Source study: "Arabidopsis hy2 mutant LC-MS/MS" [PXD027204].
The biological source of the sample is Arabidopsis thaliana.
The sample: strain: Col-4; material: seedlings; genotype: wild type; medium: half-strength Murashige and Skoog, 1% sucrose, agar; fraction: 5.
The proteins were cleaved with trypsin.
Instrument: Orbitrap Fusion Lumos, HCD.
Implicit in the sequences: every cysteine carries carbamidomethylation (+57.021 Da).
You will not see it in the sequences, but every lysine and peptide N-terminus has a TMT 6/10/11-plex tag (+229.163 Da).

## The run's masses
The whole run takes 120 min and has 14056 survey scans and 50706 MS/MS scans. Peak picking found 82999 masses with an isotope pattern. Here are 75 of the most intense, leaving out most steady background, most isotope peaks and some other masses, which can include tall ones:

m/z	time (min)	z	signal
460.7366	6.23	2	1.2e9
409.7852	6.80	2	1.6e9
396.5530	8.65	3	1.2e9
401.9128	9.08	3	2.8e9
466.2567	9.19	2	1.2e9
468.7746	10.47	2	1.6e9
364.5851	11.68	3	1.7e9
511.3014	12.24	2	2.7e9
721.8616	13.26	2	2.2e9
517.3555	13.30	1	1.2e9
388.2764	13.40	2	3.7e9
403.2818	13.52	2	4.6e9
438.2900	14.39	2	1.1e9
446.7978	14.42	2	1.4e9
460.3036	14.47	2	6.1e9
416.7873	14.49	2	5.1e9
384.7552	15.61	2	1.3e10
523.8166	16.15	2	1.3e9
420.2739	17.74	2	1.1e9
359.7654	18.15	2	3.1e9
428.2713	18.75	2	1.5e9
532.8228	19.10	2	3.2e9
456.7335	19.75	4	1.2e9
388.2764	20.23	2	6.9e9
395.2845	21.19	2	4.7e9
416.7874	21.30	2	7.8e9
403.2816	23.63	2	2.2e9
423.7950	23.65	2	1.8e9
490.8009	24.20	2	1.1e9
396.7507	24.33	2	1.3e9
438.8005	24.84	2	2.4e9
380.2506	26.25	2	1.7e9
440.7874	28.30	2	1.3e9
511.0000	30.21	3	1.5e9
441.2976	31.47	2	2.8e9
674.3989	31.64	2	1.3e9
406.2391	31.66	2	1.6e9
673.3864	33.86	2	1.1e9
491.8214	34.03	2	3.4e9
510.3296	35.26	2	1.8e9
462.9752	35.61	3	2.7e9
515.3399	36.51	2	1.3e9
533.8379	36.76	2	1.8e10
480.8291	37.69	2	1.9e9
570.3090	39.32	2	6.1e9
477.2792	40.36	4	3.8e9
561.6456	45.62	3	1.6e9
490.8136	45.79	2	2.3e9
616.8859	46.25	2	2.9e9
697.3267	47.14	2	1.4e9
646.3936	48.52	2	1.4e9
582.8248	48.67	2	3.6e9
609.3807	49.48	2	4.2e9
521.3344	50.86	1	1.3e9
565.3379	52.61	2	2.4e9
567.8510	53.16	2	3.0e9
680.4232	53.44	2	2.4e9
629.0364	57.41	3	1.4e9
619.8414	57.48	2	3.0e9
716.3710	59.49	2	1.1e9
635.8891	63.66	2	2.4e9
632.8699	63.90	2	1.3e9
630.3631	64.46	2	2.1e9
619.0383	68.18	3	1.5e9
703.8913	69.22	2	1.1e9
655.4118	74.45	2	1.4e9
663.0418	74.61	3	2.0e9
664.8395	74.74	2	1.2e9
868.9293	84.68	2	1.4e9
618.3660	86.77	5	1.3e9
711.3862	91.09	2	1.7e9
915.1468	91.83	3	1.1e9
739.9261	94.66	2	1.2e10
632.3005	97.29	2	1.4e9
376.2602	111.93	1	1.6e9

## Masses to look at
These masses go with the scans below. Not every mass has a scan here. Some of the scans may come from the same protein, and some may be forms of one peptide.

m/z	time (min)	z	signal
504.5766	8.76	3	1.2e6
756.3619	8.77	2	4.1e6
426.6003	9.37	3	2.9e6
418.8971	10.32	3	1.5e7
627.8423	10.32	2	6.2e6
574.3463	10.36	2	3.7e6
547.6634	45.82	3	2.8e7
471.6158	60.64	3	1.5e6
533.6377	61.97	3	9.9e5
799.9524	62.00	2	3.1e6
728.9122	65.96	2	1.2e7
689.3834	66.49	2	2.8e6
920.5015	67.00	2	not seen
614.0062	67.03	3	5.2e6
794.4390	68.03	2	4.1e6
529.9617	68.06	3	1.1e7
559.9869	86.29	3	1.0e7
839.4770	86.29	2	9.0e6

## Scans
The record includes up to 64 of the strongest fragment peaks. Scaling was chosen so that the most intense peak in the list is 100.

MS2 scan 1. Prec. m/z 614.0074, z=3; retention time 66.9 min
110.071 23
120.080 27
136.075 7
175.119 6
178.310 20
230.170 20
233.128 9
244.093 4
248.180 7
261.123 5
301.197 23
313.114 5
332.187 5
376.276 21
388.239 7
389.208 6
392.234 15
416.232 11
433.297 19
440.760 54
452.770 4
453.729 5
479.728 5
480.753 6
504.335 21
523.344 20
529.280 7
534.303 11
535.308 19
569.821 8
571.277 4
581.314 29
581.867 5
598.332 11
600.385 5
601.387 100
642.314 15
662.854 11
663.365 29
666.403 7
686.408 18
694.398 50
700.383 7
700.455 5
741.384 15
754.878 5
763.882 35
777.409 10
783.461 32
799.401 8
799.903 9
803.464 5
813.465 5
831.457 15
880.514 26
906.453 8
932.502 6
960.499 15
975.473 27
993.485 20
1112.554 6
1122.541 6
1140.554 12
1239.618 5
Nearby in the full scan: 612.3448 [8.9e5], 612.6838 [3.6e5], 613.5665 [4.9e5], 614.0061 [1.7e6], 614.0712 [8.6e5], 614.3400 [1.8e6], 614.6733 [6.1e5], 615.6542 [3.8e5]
Potential peptides:
- SAFQNESFVPAGK (99%)
From: FKBP12-interacting protein of 37 kDa (FIP37, Q9ZSZ8)
Ion assignments:
601.387,y4
663.365,b4
120.080,immonium F
975.473,b7-H2O
301.197,y4(2+)
504.335,y3
376.276,y1
230.170,tag ion
993.485,b7
433.297,y2
535.308,b3
1140.554,b8
777.409,b5
906.453,b6
388.239,b2
1122.541,b8-H2O
1112.554,a8
700.455,y5
1239.618,b9
Looks chimeric with: STYIHEPPYFK, charge 3, m/z 614.01; its peaks: y2 523.344, b3 581.314, y3 686.408, b4 694.398, y4 783.461, b5 831.457, y5 880.514, b6 960.499

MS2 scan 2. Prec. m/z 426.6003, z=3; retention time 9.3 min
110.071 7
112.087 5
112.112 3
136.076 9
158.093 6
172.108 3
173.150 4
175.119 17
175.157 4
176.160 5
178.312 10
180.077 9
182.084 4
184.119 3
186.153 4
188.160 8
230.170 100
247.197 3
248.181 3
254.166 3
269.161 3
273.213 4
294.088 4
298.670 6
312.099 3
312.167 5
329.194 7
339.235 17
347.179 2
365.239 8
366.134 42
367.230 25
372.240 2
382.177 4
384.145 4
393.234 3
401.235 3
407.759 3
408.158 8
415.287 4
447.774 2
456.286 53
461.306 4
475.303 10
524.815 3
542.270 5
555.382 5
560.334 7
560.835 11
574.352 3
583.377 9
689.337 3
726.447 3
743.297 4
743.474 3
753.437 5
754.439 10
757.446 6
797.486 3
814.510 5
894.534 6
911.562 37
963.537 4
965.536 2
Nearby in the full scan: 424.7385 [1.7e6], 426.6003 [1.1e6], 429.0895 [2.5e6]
Potential peptides:
- HPAGKPGR (99%)
From: Transcription factor MAMYB (MAMYB, Q9ASQ2)
Ion assignments:
230.170,tag ion
456.286,y7(2+)
911.562,y7
367.230,b1
175.119,y1
339.235,a1
475.303,b5(2+)
583.377,internal-PAGK
110.071,immonium H
329.194,y3
158.093,y1-NH3
894.534,y7-NH3
312.167,y3-NH3
112.087,immonium R-NH3
814.510,y6
743.474,y5
407.759,y6(2+)
184.119,b1(2+)
726.447,y5-NH3
797.486,y6-NH3
447.774,y7-NH3(2+)
372.240,y5(2+)

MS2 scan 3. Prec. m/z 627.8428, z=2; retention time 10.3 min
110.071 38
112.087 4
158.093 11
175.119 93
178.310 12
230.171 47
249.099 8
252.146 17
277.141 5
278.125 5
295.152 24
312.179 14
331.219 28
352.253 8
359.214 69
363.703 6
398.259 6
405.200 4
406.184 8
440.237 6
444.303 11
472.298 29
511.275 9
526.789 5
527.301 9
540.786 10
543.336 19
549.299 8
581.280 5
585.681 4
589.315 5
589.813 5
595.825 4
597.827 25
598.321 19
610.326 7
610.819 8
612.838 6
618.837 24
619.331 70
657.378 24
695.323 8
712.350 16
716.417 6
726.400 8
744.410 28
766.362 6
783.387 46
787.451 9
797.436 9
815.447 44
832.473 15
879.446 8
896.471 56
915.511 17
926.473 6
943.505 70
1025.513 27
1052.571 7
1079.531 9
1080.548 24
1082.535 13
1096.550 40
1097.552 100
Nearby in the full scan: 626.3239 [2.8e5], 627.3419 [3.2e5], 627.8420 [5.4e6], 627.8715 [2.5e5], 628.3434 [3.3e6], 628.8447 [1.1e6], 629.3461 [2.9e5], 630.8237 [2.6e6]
Potential peptides:
- EIANSAQHR (99%)
From: Helicase ATP-binding domain-containing protein (AXX17_At5g33380, A0A178UJD5)
Ion assignments:
175.119,y1
619.331,prec-NH3(2+)
943.505,b7
359.214,b1
896.471,y8
230.171,tag ion
783.387,y7
815.447,b6
110.071,immonium H
472.298,b2
331.219,a1
744.410,b5
618.837,prec-H2O(2+)
295.152,y2-NH3
657.378,b4
543.336,b3
915.511,a7
712.350,y6
312.179,y2
444.303,a2
158.093,y1-NH3
540.786,b8(2+)
511.275,y4
787.451,a6
797.436,b6-H2O
695.323,y6-NH3
879.446,y8-NH3
726.400,b5-H2O
440.237,y3
766.362,y7-NH3
716.417,a5
926.473,b7-NH3
581.280,y5-NH3
112.087,immonium R-NH3

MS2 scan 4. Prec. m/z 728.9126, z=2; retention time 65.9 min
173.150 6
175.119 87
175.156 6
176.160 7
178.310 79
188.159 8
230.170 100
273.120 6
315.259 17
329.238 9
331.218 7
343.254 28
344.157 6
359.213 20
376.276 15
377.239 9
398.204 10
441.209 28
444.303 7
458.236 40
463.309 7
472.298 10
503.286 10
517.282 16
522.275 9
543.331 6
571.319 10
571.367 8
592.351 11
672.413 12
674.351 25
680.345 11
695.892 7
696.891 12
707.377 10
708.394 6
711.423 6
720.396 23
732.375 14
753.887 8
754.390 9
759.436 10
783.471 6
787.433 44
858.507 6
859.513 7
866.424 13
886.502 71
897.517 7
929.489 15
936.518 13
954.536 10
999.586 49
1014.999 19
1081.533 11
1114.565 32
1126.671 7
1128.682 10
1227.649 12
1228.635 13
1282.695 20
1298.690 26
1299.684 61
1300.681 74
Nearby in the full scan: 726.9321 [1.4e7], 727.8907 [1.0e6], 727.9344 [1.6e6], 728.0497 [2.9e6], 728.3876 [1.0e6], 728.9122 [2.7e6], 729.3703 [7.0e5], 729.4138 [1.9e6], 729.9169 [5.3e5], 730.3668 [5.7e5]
Potential peptides:
- LCGNLVIPADR (99%)
From: hypothetical protein (AT9943_LOCUS18922, A0A7G2FBZ1)
Ion assignments:
230.170,tag ion
175.119,y1
886.502,b6
999.586,b7
787.433,b5
458.236,y4
1114.565,y10
441.209,y4-NH3
343.254,b1
674.351,b4
720.396,prec-NH3(2+)
1282.695,b10
315.259,a1
936.518,y9-H2O
571.319,y5
954.536,y9
759.436,a5
503.286,b2
897.517,y8
273.120,y2-NH3
344.157,y3-NH3
858.507,a6
783.471,y7

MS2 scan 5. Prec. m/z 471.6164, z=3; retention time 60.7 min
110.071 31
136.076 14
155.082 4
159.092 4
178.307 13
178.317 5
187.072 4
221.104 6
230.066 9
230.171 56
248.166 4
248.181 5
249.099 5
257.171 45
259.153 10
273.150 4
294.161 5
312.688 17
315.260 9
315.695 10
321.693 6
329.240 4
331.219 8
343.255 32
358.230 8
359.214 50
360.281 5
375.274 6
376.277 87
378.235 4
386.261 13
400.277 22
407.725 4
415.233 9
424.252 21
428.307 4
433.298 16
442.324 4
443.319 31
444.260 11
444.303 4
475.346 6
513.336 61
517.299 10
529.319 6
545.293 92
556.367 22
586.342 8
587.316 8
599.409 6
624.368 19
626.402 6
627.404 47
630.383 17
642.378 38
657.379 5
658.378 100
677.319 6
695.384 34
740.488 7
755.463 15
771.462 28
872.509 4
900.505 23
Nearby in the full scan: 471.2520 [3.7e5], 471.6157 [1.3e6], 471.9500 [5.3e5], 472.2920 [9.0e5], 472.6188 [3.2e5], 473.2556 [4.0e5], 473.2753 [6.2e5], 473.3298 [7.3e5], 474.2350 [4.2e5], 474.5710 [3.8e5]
Potential peptides:
- EWIIEHK (99%)
From: hypothetical protein (At5g27760, A0A178UJ07)
Ion assignments:
658.378,b3
545.293,b2
376.277,y1
513.336,y2
230.171,tag ion
359.214,b1
257.171,y2(2+)
642.378,y3
110.071,immonium H
771.462,b4
900.505,b5
624.368,y3-H2O
312.688,y3-H2O(2+)
630.383,a3
755.463,y4
517.299,a2
331.219,a1
321.693,y3(2+)
378.235,y4(2+)
159.092,immonium W
872.509,a5

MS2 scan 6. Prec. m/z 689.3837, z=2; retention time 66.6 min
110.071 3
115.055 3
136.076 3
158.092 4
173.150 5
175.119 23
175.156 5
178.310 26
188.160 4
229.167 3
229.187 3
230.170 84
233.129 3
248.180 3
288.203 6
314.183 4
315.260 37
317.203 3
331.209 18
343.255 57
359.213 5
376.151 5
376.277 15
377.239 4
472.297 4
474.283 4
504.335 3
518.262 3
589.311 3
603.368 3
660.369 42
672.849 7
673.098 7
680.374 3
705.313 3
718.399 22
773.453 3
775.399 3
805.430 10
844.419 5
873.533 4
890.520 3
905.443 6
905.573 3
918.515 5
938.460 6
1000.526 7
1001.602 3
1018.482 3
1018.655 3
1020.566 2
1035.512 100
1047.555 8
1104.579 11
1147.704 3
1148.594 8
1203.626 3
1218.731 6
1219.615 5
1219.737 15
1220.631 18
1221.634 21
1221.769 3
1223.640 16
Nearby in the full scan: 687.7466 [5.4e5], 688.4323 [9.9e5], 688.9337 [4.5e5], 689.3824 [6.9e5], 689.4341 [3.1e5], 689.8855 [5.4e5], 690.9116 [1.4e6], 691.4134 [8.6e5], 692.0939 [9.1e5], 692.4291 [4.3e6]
Potential peptides: no confident match

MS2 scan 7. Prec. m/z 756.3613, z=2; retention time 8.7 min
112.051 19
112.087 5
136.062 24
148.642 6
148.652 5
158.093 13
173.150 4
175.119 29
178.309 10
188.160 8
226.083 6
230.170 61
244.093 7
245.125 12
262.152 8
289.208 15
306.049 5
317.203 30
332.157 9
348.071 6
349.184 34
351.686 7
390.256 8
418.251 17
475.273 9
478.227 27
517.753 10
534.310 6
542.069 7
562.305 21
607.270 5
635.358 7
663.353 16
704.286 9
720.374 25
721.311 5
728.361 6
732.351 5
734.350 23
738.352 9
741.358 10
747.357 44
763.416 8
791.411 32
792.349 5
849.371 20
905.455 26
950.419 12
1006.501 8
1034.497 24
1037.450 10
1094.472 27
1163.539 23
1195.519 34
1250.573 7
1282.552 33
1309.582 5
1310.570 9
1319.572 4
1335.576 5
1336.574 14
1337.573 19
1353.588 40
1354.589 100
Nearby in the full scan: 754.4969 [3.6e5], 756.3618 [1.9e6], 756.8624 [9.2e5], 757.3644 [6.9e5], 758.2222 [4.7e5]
Potential peptides:
- STGSTGANEESSR (99%)
From: Kinesin-like protein KIN-13A (KIN13A, Q940B8)
Ion assignments:
230.170,tag ion
747.357,prec-H2O(2+)
1195.519,y12
349.184,y3
791.411,b7
317.203,b1
175.119,y1
478.227,y4
1094.472,y11
905.455,b8
720.374,b6
1034.497,b9
1163.539,b10
562.305,b4
849.371,y8
418.251,b2
663.353,b5
289.208,a1
158.093,y1-NH3
245.125,y2-NH3
950.419,y9
1037.450,y10
475.273,b3
332.157,y3-NH3
704.286,y6-NH3
1006.501,a9
262.152,y2
763.416,a7
390.256,a2
1250.573,b11
635.358,a5
244.093,internal-NE
534.310,a4
226.083,internal-NE-H2O
112.087,immonium R-NH3
607.270,y5
721.311,y6
792.349,y7

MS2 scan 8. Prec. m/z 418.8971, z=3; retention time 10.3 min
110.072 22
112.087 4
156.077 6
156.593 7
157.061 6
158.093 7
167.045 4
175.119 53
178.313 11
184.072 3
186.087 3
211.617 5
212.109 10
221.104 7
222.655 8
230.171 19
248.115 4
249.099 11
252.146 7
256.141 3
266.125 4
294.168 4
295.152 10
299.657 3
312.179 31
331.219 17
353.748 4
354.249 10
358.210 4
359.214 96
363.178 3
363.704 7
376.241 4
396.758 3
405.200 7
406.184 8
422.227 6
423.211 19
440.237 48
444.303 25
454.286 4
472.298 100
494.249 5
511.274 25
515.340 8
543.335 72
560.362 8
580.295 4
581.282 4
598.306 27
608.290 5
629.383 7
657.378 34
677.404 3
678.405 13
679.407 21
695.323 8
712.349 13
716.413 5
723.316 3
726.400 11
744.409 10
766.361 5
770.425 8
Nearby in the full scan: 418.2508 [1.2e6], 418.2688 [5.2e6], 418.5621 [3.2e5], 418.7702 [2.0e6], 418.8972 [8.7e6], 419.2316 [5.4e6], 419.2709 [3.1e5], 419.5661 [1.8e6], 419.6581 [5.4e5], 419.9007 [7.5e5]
Same neutral mass as scan 3, in a different charge state and at about the same time. Shared peaks include that scan's b3, b4, b5, y1, y2, y3, y4 and y6.
Potential peptides:
- EIANSAQHR (99%)
From: Helicase ATP-binding domain-containing protein (AXX17_At5g33380, A0A178UJD5)
Ion assignments:
472.298,b2
359.214,b1
543.335,b3
175.119,y1
440.237,y3
657.378,b4
312.179,y2
598.306,y5
444.303,a2
511.274,y4
110.072,immonium H
230.171,tag ion
423.211,y3-NH3
331.219,a1
712.349,y6
726.400,b5-H2O
744.409,b5
212.109,y3-NH3(2+)
295.152,y2-NH3
515.340,a3
695.323,y6-NH3
158.093,y1-NH3
629.383,a4
156.593,y2(2+)
422.227,y3-H2O
716.413,a5
494.249,y4-NH3
766.361,y7-NH3
266.125,internal-QH
454.286,b2-H2O
581.282,y5-NH3
294.168,y2-H2O
580.295,y5-H2O
112.087,immonium R-NH3
186.087,internal-AN
299.657,y5(2+)
256.141,y4(2+)

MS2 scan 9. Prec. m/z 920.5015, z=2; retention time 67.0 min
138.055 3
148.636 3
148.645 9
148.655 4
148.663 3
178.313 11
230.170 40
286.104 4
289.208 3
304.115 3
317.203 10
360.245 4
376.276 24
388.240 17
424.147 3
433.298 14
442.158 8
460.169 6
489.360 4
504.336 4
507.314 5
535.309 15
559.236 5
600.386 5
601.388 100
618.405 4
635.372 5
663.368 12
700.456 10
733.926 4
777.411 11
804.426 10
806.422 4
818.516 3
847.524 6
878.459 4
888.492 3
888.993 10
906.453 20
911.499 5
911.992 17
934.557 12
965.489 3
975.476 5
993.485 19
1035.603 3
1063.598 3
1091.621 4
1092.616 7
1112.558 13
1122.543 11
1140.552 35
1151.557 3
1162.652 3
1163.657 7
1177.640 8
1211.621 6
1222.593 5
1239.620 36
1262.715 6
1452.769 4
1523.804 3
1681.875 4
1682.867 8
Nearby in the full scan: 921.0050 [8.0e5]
Same neutral mass as scan 1, in a different charge state and at about the same time. The peaks in common include that scan's b7, b8, b9, y1, y2, y3, y4 and y5.
Potential peptides:
- SAFQNESFVPAGK (99%)
From: FKBP12-interacting protein of 37 kDa (FIP37, Q9ZSZ8)
Ion assignments:
601.388,y4
230.170,tag ion
1239.620,b9
1140.552,b8
376.276,y1
906.453,b6
993.485,b7
388.240,b2
911.992,prec-NH3(2+)
535.309,b3
433.298,y2
1112.558,a8
934.557,y7
663.368,b4
777.411,b5
1122.543,b8-H2O
700.456,y5
317.203,b1
1177.640,y9
847.524,y6
1211.621,a9
507.314,a3
911.499,prec-H2O(2+)
975.476,b7-H2O
635.372,a4
1222.593,b9-NH3
878.459,a6
504.336,y3
360.245,a2
1452.769,y11
289.208,a1
965.489,a7
1523.804,y12
1063.598,y8

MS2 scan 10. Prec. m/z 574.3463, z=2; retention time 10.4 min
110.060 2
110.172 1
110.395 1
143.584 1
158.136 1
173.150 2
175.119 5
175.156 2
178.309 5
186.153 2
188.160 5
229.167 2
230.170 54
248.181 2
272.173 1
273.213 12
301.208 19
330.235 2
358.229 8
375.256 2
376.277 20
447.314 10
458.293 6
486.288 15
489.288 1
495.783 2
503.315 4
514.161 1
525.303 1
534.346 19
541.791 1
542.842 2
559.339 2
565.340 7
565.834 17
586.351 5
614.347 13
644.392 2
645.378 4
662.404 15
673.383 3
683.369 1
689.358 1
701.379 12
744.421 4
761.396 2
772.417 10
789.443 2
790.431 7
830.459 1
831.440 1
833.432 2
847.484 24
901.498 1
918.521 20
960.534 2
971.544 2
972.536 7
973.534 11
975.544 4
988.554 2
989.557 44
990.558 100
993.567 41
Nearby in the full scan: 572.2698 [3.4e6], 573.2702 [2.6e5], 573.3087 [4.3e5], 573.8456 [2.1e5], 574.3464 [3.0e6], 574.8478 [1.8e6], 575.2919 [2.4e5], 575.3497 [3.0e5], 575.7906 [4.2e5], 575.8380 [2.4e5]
Potential peptides:
- AGQQSAK (99%)
From: Thylakoid ADP,ATP carrier protein, chloroplastic (TAAC, Q9M024)
Ion assignments:
230.170,tag ion
847.484,y6
376.277,y1
301.208,b1
534.346,y3
565.834,prec-NH3(2+)
662.404,y4
486.288,b3
614.347,b4
273.213,a1
701.379,b5
447.314,y2
772.417,b6
358.229,b2
565.340,prec-H2O(2+)
458.293,a3
586.351,a4
645.378,y4-NH3
744.421,a6
673.383,a5
644.392,y4-H2O
330.235,a2
830.459,y6-NH3
683.369,b5-H2O

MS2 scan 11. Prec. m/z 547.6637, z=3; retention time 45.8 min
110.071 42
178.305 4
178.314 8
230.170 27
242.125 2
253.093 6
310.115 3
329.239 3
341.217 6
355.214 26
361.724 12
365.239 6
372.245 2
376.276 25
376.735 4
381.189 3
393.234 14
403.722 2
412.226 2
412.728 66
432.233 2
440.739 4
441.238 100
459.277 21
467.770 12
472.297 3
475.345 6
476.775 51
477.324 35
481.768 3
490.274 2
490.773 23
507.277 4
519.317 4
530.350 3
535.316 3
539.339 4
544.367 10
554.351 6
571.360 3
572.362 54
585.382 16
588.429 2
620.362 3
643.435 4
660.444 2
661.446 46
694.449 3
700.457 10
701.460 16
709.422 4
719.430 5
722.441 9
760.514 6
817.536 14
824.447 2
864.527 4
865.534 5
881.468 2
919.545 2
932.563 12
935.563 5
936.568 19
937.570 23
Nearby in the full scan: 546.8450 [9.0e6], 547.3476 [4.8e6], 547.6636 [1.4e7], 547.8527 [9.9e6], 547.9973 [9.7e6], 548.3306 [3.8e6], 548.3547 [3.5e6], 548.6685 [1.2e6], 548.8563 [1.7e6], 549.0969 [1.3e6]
Potential peptides:
- AASLHDGVLATK (99%)
From: Helicase ATP-binding domain-containing protein (AXX17_At5g33380, A0A178UJD5)
Ion assignments:
441.238,b7(2+)
412.728,b6(2+)
572.362,b4
661.446,y4
110.071,immonium H
477.324,y2
230.170,tag ion
355.214,b5(2+)
376.276,y1
490.773,b8(2+)
459.277,b3
817.536,y6
932.563,y7
544.367,a4
554.351,b4-H2O
341.217,internal-GVLA
253.093,internal-HD
760.514,y5
709.422,b5
643.435,y4-H2O
481.768,b8-H2O(2+)
535.316,y8(2+)
310.115,internal-HDG
530.350,y3-H2O
432.233,b7-H2O(2+)
403.722,b6-H2O(2+)
824.447,b6
372.245,b2
881.468,b7

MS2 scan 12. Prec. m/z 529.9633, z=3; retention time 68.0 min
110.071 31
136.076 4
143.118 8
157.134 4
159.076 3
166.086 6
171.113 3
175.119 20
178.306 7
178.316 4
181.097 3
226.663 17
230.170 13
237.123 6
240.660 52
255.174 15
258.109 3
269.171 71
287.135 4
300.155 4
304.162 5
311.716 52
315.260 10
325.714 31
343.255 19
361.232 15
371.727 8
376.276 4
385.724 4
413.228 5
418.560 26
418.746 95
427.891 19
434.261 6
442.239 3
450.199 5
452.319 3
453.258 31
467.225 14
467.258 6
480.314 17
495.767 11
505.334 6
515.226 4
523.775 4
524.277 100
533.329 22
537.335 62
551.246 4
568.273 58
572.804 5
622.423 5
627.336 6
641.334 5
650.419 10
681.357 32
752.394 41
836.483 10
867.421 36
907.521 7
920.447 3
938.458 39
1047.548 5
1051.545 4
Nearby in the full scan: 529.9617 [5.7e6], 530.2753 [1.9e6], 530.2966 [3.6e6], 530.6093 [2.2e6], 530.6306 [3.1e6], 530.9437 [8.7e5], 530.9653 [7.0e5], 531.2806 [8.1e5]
Potential peptides:
- IHGLADALTYER (99%)
From: Helicase ATP-binding domain-containing protein (AXX17_At5g33380, A0A178UJD5)
Ion assignments:
418.746,b6(2+)
269.171,b3(2+)
537.335,b3
568.273,y4
240.660,b2(2+)
752.394,y6
938.458,y8
867.421,y7
681.357,y5
325.714,b4(2+)
110.071,immonium H
175.119,y1
343.255,b1
480.314,b2
361.232,b5(2+)
467.225,y3
230.170,tag ion
315.260,a1
650.419,b4
836.483,b6
143.118,internal-GL-CO
907.521,b7
304.162,y2
450.199,y3-NH3
622.423,a4
136.076,immonium Y
287.135,y2-NH3
551.246,y4-NH3
1051.545,y9
300.155,internal-LAD
920.447,y8-H2O
258.109,internal-ADA
452.319,a2
171.113,internal-GL

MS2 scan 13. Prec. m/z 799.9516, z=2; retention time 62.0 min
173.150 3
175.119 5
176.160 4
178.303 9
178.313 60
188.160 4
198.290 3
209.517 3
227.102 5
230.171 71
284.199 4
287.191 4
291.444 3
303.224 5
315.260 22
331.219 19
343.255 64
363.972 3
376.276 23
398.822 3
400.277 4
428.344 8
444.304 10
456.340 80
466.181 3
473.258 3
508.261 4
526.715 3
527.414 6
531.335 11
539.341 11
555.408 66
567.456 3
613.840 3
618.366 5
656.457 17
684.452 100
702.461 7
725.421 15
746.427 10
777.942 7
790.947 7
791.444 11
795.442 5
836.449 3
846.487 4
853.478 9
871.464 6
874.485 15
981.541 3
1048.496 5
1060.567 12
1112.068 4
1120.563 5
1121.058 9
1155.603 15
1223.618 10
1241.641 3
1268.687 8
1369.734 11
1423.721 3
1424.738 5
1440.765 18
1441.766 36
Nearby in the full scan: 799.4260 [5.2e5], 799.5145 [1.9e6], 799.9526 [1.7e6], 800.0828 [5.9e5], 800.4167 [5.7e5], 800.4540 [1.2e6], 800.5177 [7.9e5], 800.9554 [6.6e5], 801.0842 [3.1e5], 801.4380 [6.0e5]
Potential peptides:
- TISSQQWYK (99%)
From: Alpha-aminoadipic semialdehyde synthase (LKR/SDH, Q9SMZ4)
Ion assignments:
230.171,tag ion
376.276,y1
331.219,b1
874.485,b6
725.421,y3
1155.603,y7
1060.567,b7
539.341,y2
531.335,b3
791.444,prec-NH3(2+)
444.304,b2
1223.618,b8
746.427,b5
853.478,y4
1268.687,y8
790.947,prec-H2O(2+)
618.366,b4
303.224,a1
846.487,a6
981.541,y5
836.449,y4-NH3

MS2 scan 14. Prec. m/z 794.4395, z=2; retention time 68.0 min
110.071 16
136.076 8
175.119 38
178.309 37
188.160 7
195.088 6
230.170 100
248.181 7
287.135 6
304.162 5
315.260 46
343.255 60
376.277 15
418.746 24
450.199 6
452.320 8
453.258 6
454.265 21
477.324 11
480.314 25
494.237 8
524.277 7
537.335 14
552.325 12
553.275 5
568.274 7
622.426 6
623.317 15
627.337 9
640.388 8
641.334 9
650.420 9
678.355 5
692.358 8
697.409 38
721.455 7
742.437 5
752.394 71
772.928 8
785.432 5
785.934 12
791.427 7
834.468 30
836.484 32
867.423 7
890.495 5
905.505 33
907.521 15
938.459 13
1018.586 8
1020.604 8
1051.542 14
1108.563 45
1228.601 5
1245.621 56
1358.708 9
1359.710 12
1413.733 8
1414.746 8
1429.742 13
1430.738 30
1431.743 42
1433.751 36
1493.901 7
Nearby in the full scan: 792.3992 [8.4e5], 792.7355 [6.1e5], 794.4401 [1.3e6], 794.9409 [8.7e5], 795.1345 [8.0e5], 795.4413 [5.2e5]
The same neutral mass as scan 12, at another charge and at about the same time. The peaks in common include that scan's b7, y1, y2, y4, y6, y7, y8 and y9.
Potential peptides:
- IHGLADALTYER (99%)
From: Helicase ATP-binding domain-containing protein (AXX17_At5g33380, A0A178UJD5)
Ion assignments:
230.170,tag ion
752.394,y6
343.255,b1
1245.621,y11
315.260,a1
1108.563,y10
175.119,y1
836.484,b6
480.314,b2
418.746,b6(2+)
454.265,b7(2+)
110.071,immonium H
623.317,y11(2+)
907.521,b7
1051.542,y9
537.335,b3
938.459,y8
552.325,b9-H2O(2+)
785.934,prec-NH3(2+)
650.420,b4
452.320,a2
136.076,immonium Y
1020.604,b8
721.455,b5
568.274,y4
867.423,y7
450.199,y3-NH3
195.088,internal-HG
287.135,y2-NH3
622.426,a4
785.432,prec-H2O(2+)
304.162,y2
1228.601,y11-NH3

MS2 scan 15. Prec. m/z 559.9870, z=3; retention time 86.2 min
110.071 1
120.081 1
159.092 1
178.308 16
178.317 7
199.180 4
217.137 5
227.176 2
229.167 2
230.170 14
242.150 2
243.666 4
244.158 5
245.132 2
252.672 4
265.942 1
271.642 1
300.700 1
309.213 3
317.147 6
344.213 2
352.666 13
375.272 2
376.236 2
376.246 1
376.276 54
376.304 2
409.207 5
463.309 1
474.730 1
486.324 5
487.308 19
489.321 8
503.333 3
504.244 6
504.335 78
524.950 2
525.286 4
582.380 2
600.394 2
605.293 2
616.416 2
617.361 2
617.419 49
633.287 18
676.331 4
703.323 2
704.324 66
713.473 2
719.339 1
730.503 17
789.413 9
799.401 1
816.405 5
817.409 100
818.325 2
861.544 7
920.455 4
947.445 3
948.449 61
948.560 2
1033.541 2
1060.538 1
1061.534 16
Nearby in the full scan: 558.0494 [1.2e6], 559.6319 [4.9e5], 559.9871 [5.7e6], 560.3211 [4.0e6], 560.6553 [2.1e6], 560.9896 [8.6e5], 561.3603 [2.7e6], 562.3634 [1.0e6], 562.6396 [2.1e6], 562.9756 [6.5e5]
Potential peptides:
- NCEALMLLQK (99%)
From: Helicase ATP-binding domain-containing protein (AXX17_At5g33380, A0A178UJD5)
Ion assignments:
817.409,b5
504.335,y2
704.324,b4
948.449,b6
376.276,y1
617.419,y3
487.308,y2-NH3
633.287,b3
730.503,y4
1061.534,b7
230.170,tag ion
789.413,a5
861.544,y5
504.244,b2
486.324,y2-H2O
217.137,internal-LM-CO
244.158,y2-NH3(2+)
920.455,a6
252.672,y2(2+)
199.180,internal-LL-CO
676.331,a4
309.213,y3(2+)
242.150,internal-LQ
600.394,y3-NH3
1033.541,a7
344.213,b1
227.176,internal-LL
245.132,internal-LM
713.473,y4-NH3
605.293,a3
300.700,y3-NH3(2+)
799.401,b5-H2O

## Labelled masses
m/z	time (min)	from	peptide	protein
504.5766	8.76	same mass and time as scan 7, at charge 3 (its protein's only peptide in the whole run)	STGSTGANEESSR	KIN13A (rests on one peptide)
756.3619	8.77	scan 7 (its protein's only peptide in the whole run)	STGSTGANEESSR	KIN13A (rests on one peptide)
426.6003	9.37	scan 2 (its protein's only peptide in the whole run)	HPAGKPGR	MAMYB (rests on one peptide)
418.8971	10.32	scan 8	EIANSAQHR	Helicase ATP-binding domain-containing protein (A0A178UJD5)
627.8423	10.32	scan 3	EIANSAQHR	Helicase ATP-binding domain-containing protein (A0A178UJD5)
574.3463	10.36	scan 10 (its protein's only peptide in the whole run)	AGQQSAK	TAAC (rests on one peptide)
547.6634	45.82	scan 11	AASLHDGVLATK	Helicase ATP-binding domain-containing protein (A0A178UJD5)
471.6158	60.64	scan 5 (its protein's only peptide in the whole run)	EWIIEHK	hypothetical protein (A0A178UJ07) (rests on one peptide)
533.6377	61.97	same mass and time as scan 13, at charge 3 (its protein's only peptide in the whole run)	TISSQQWYK	LKR/SDH (rests on one peptide)
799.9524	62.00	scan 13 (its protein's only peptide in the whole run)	TISSQQWYK	LKR/SDH (rests on one peptide)
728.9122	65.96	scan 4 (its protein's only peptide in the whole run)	LCGNLVIPADR	hypothetical protein (A0A7G2FBZ1) (rests on one peptide)
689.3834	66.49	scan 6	no label	-
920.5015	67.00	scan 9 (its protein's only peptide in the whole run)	SAFQNESFVPAGK	FIP37 (rests on one peptide)
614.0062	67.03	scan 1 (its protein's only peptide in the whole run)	SAFQNESFVPAGK	FIP37 (rests on one peptide)
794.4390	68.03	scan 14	IHGLADALTYER	Helicase ATP-binding domain-containing protein (A0A178UJD5)
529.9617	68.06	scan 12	IHGLADALTYER	Helicase ATP-binding domain-containing protein (A0A178UJD5)
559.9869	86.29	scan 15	NCEALMLLQK	Helicase ATP-binding domain-containing protein (A0A178UJD5)
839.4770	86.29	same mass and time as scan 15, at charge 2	NCEALMLLQK	Helicase ATP-binding domain-containing protein (A0A178UJD5)

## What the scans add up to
- Scans 3, 8, 11, 12, 14 and 15: 4 peptides of Helicase ATP-binding domain-containing protein (AXX17_At5g33380, A0A178UJD5). These scans cover residues 226-234, 418-439 and 719-730 of its 961 residues.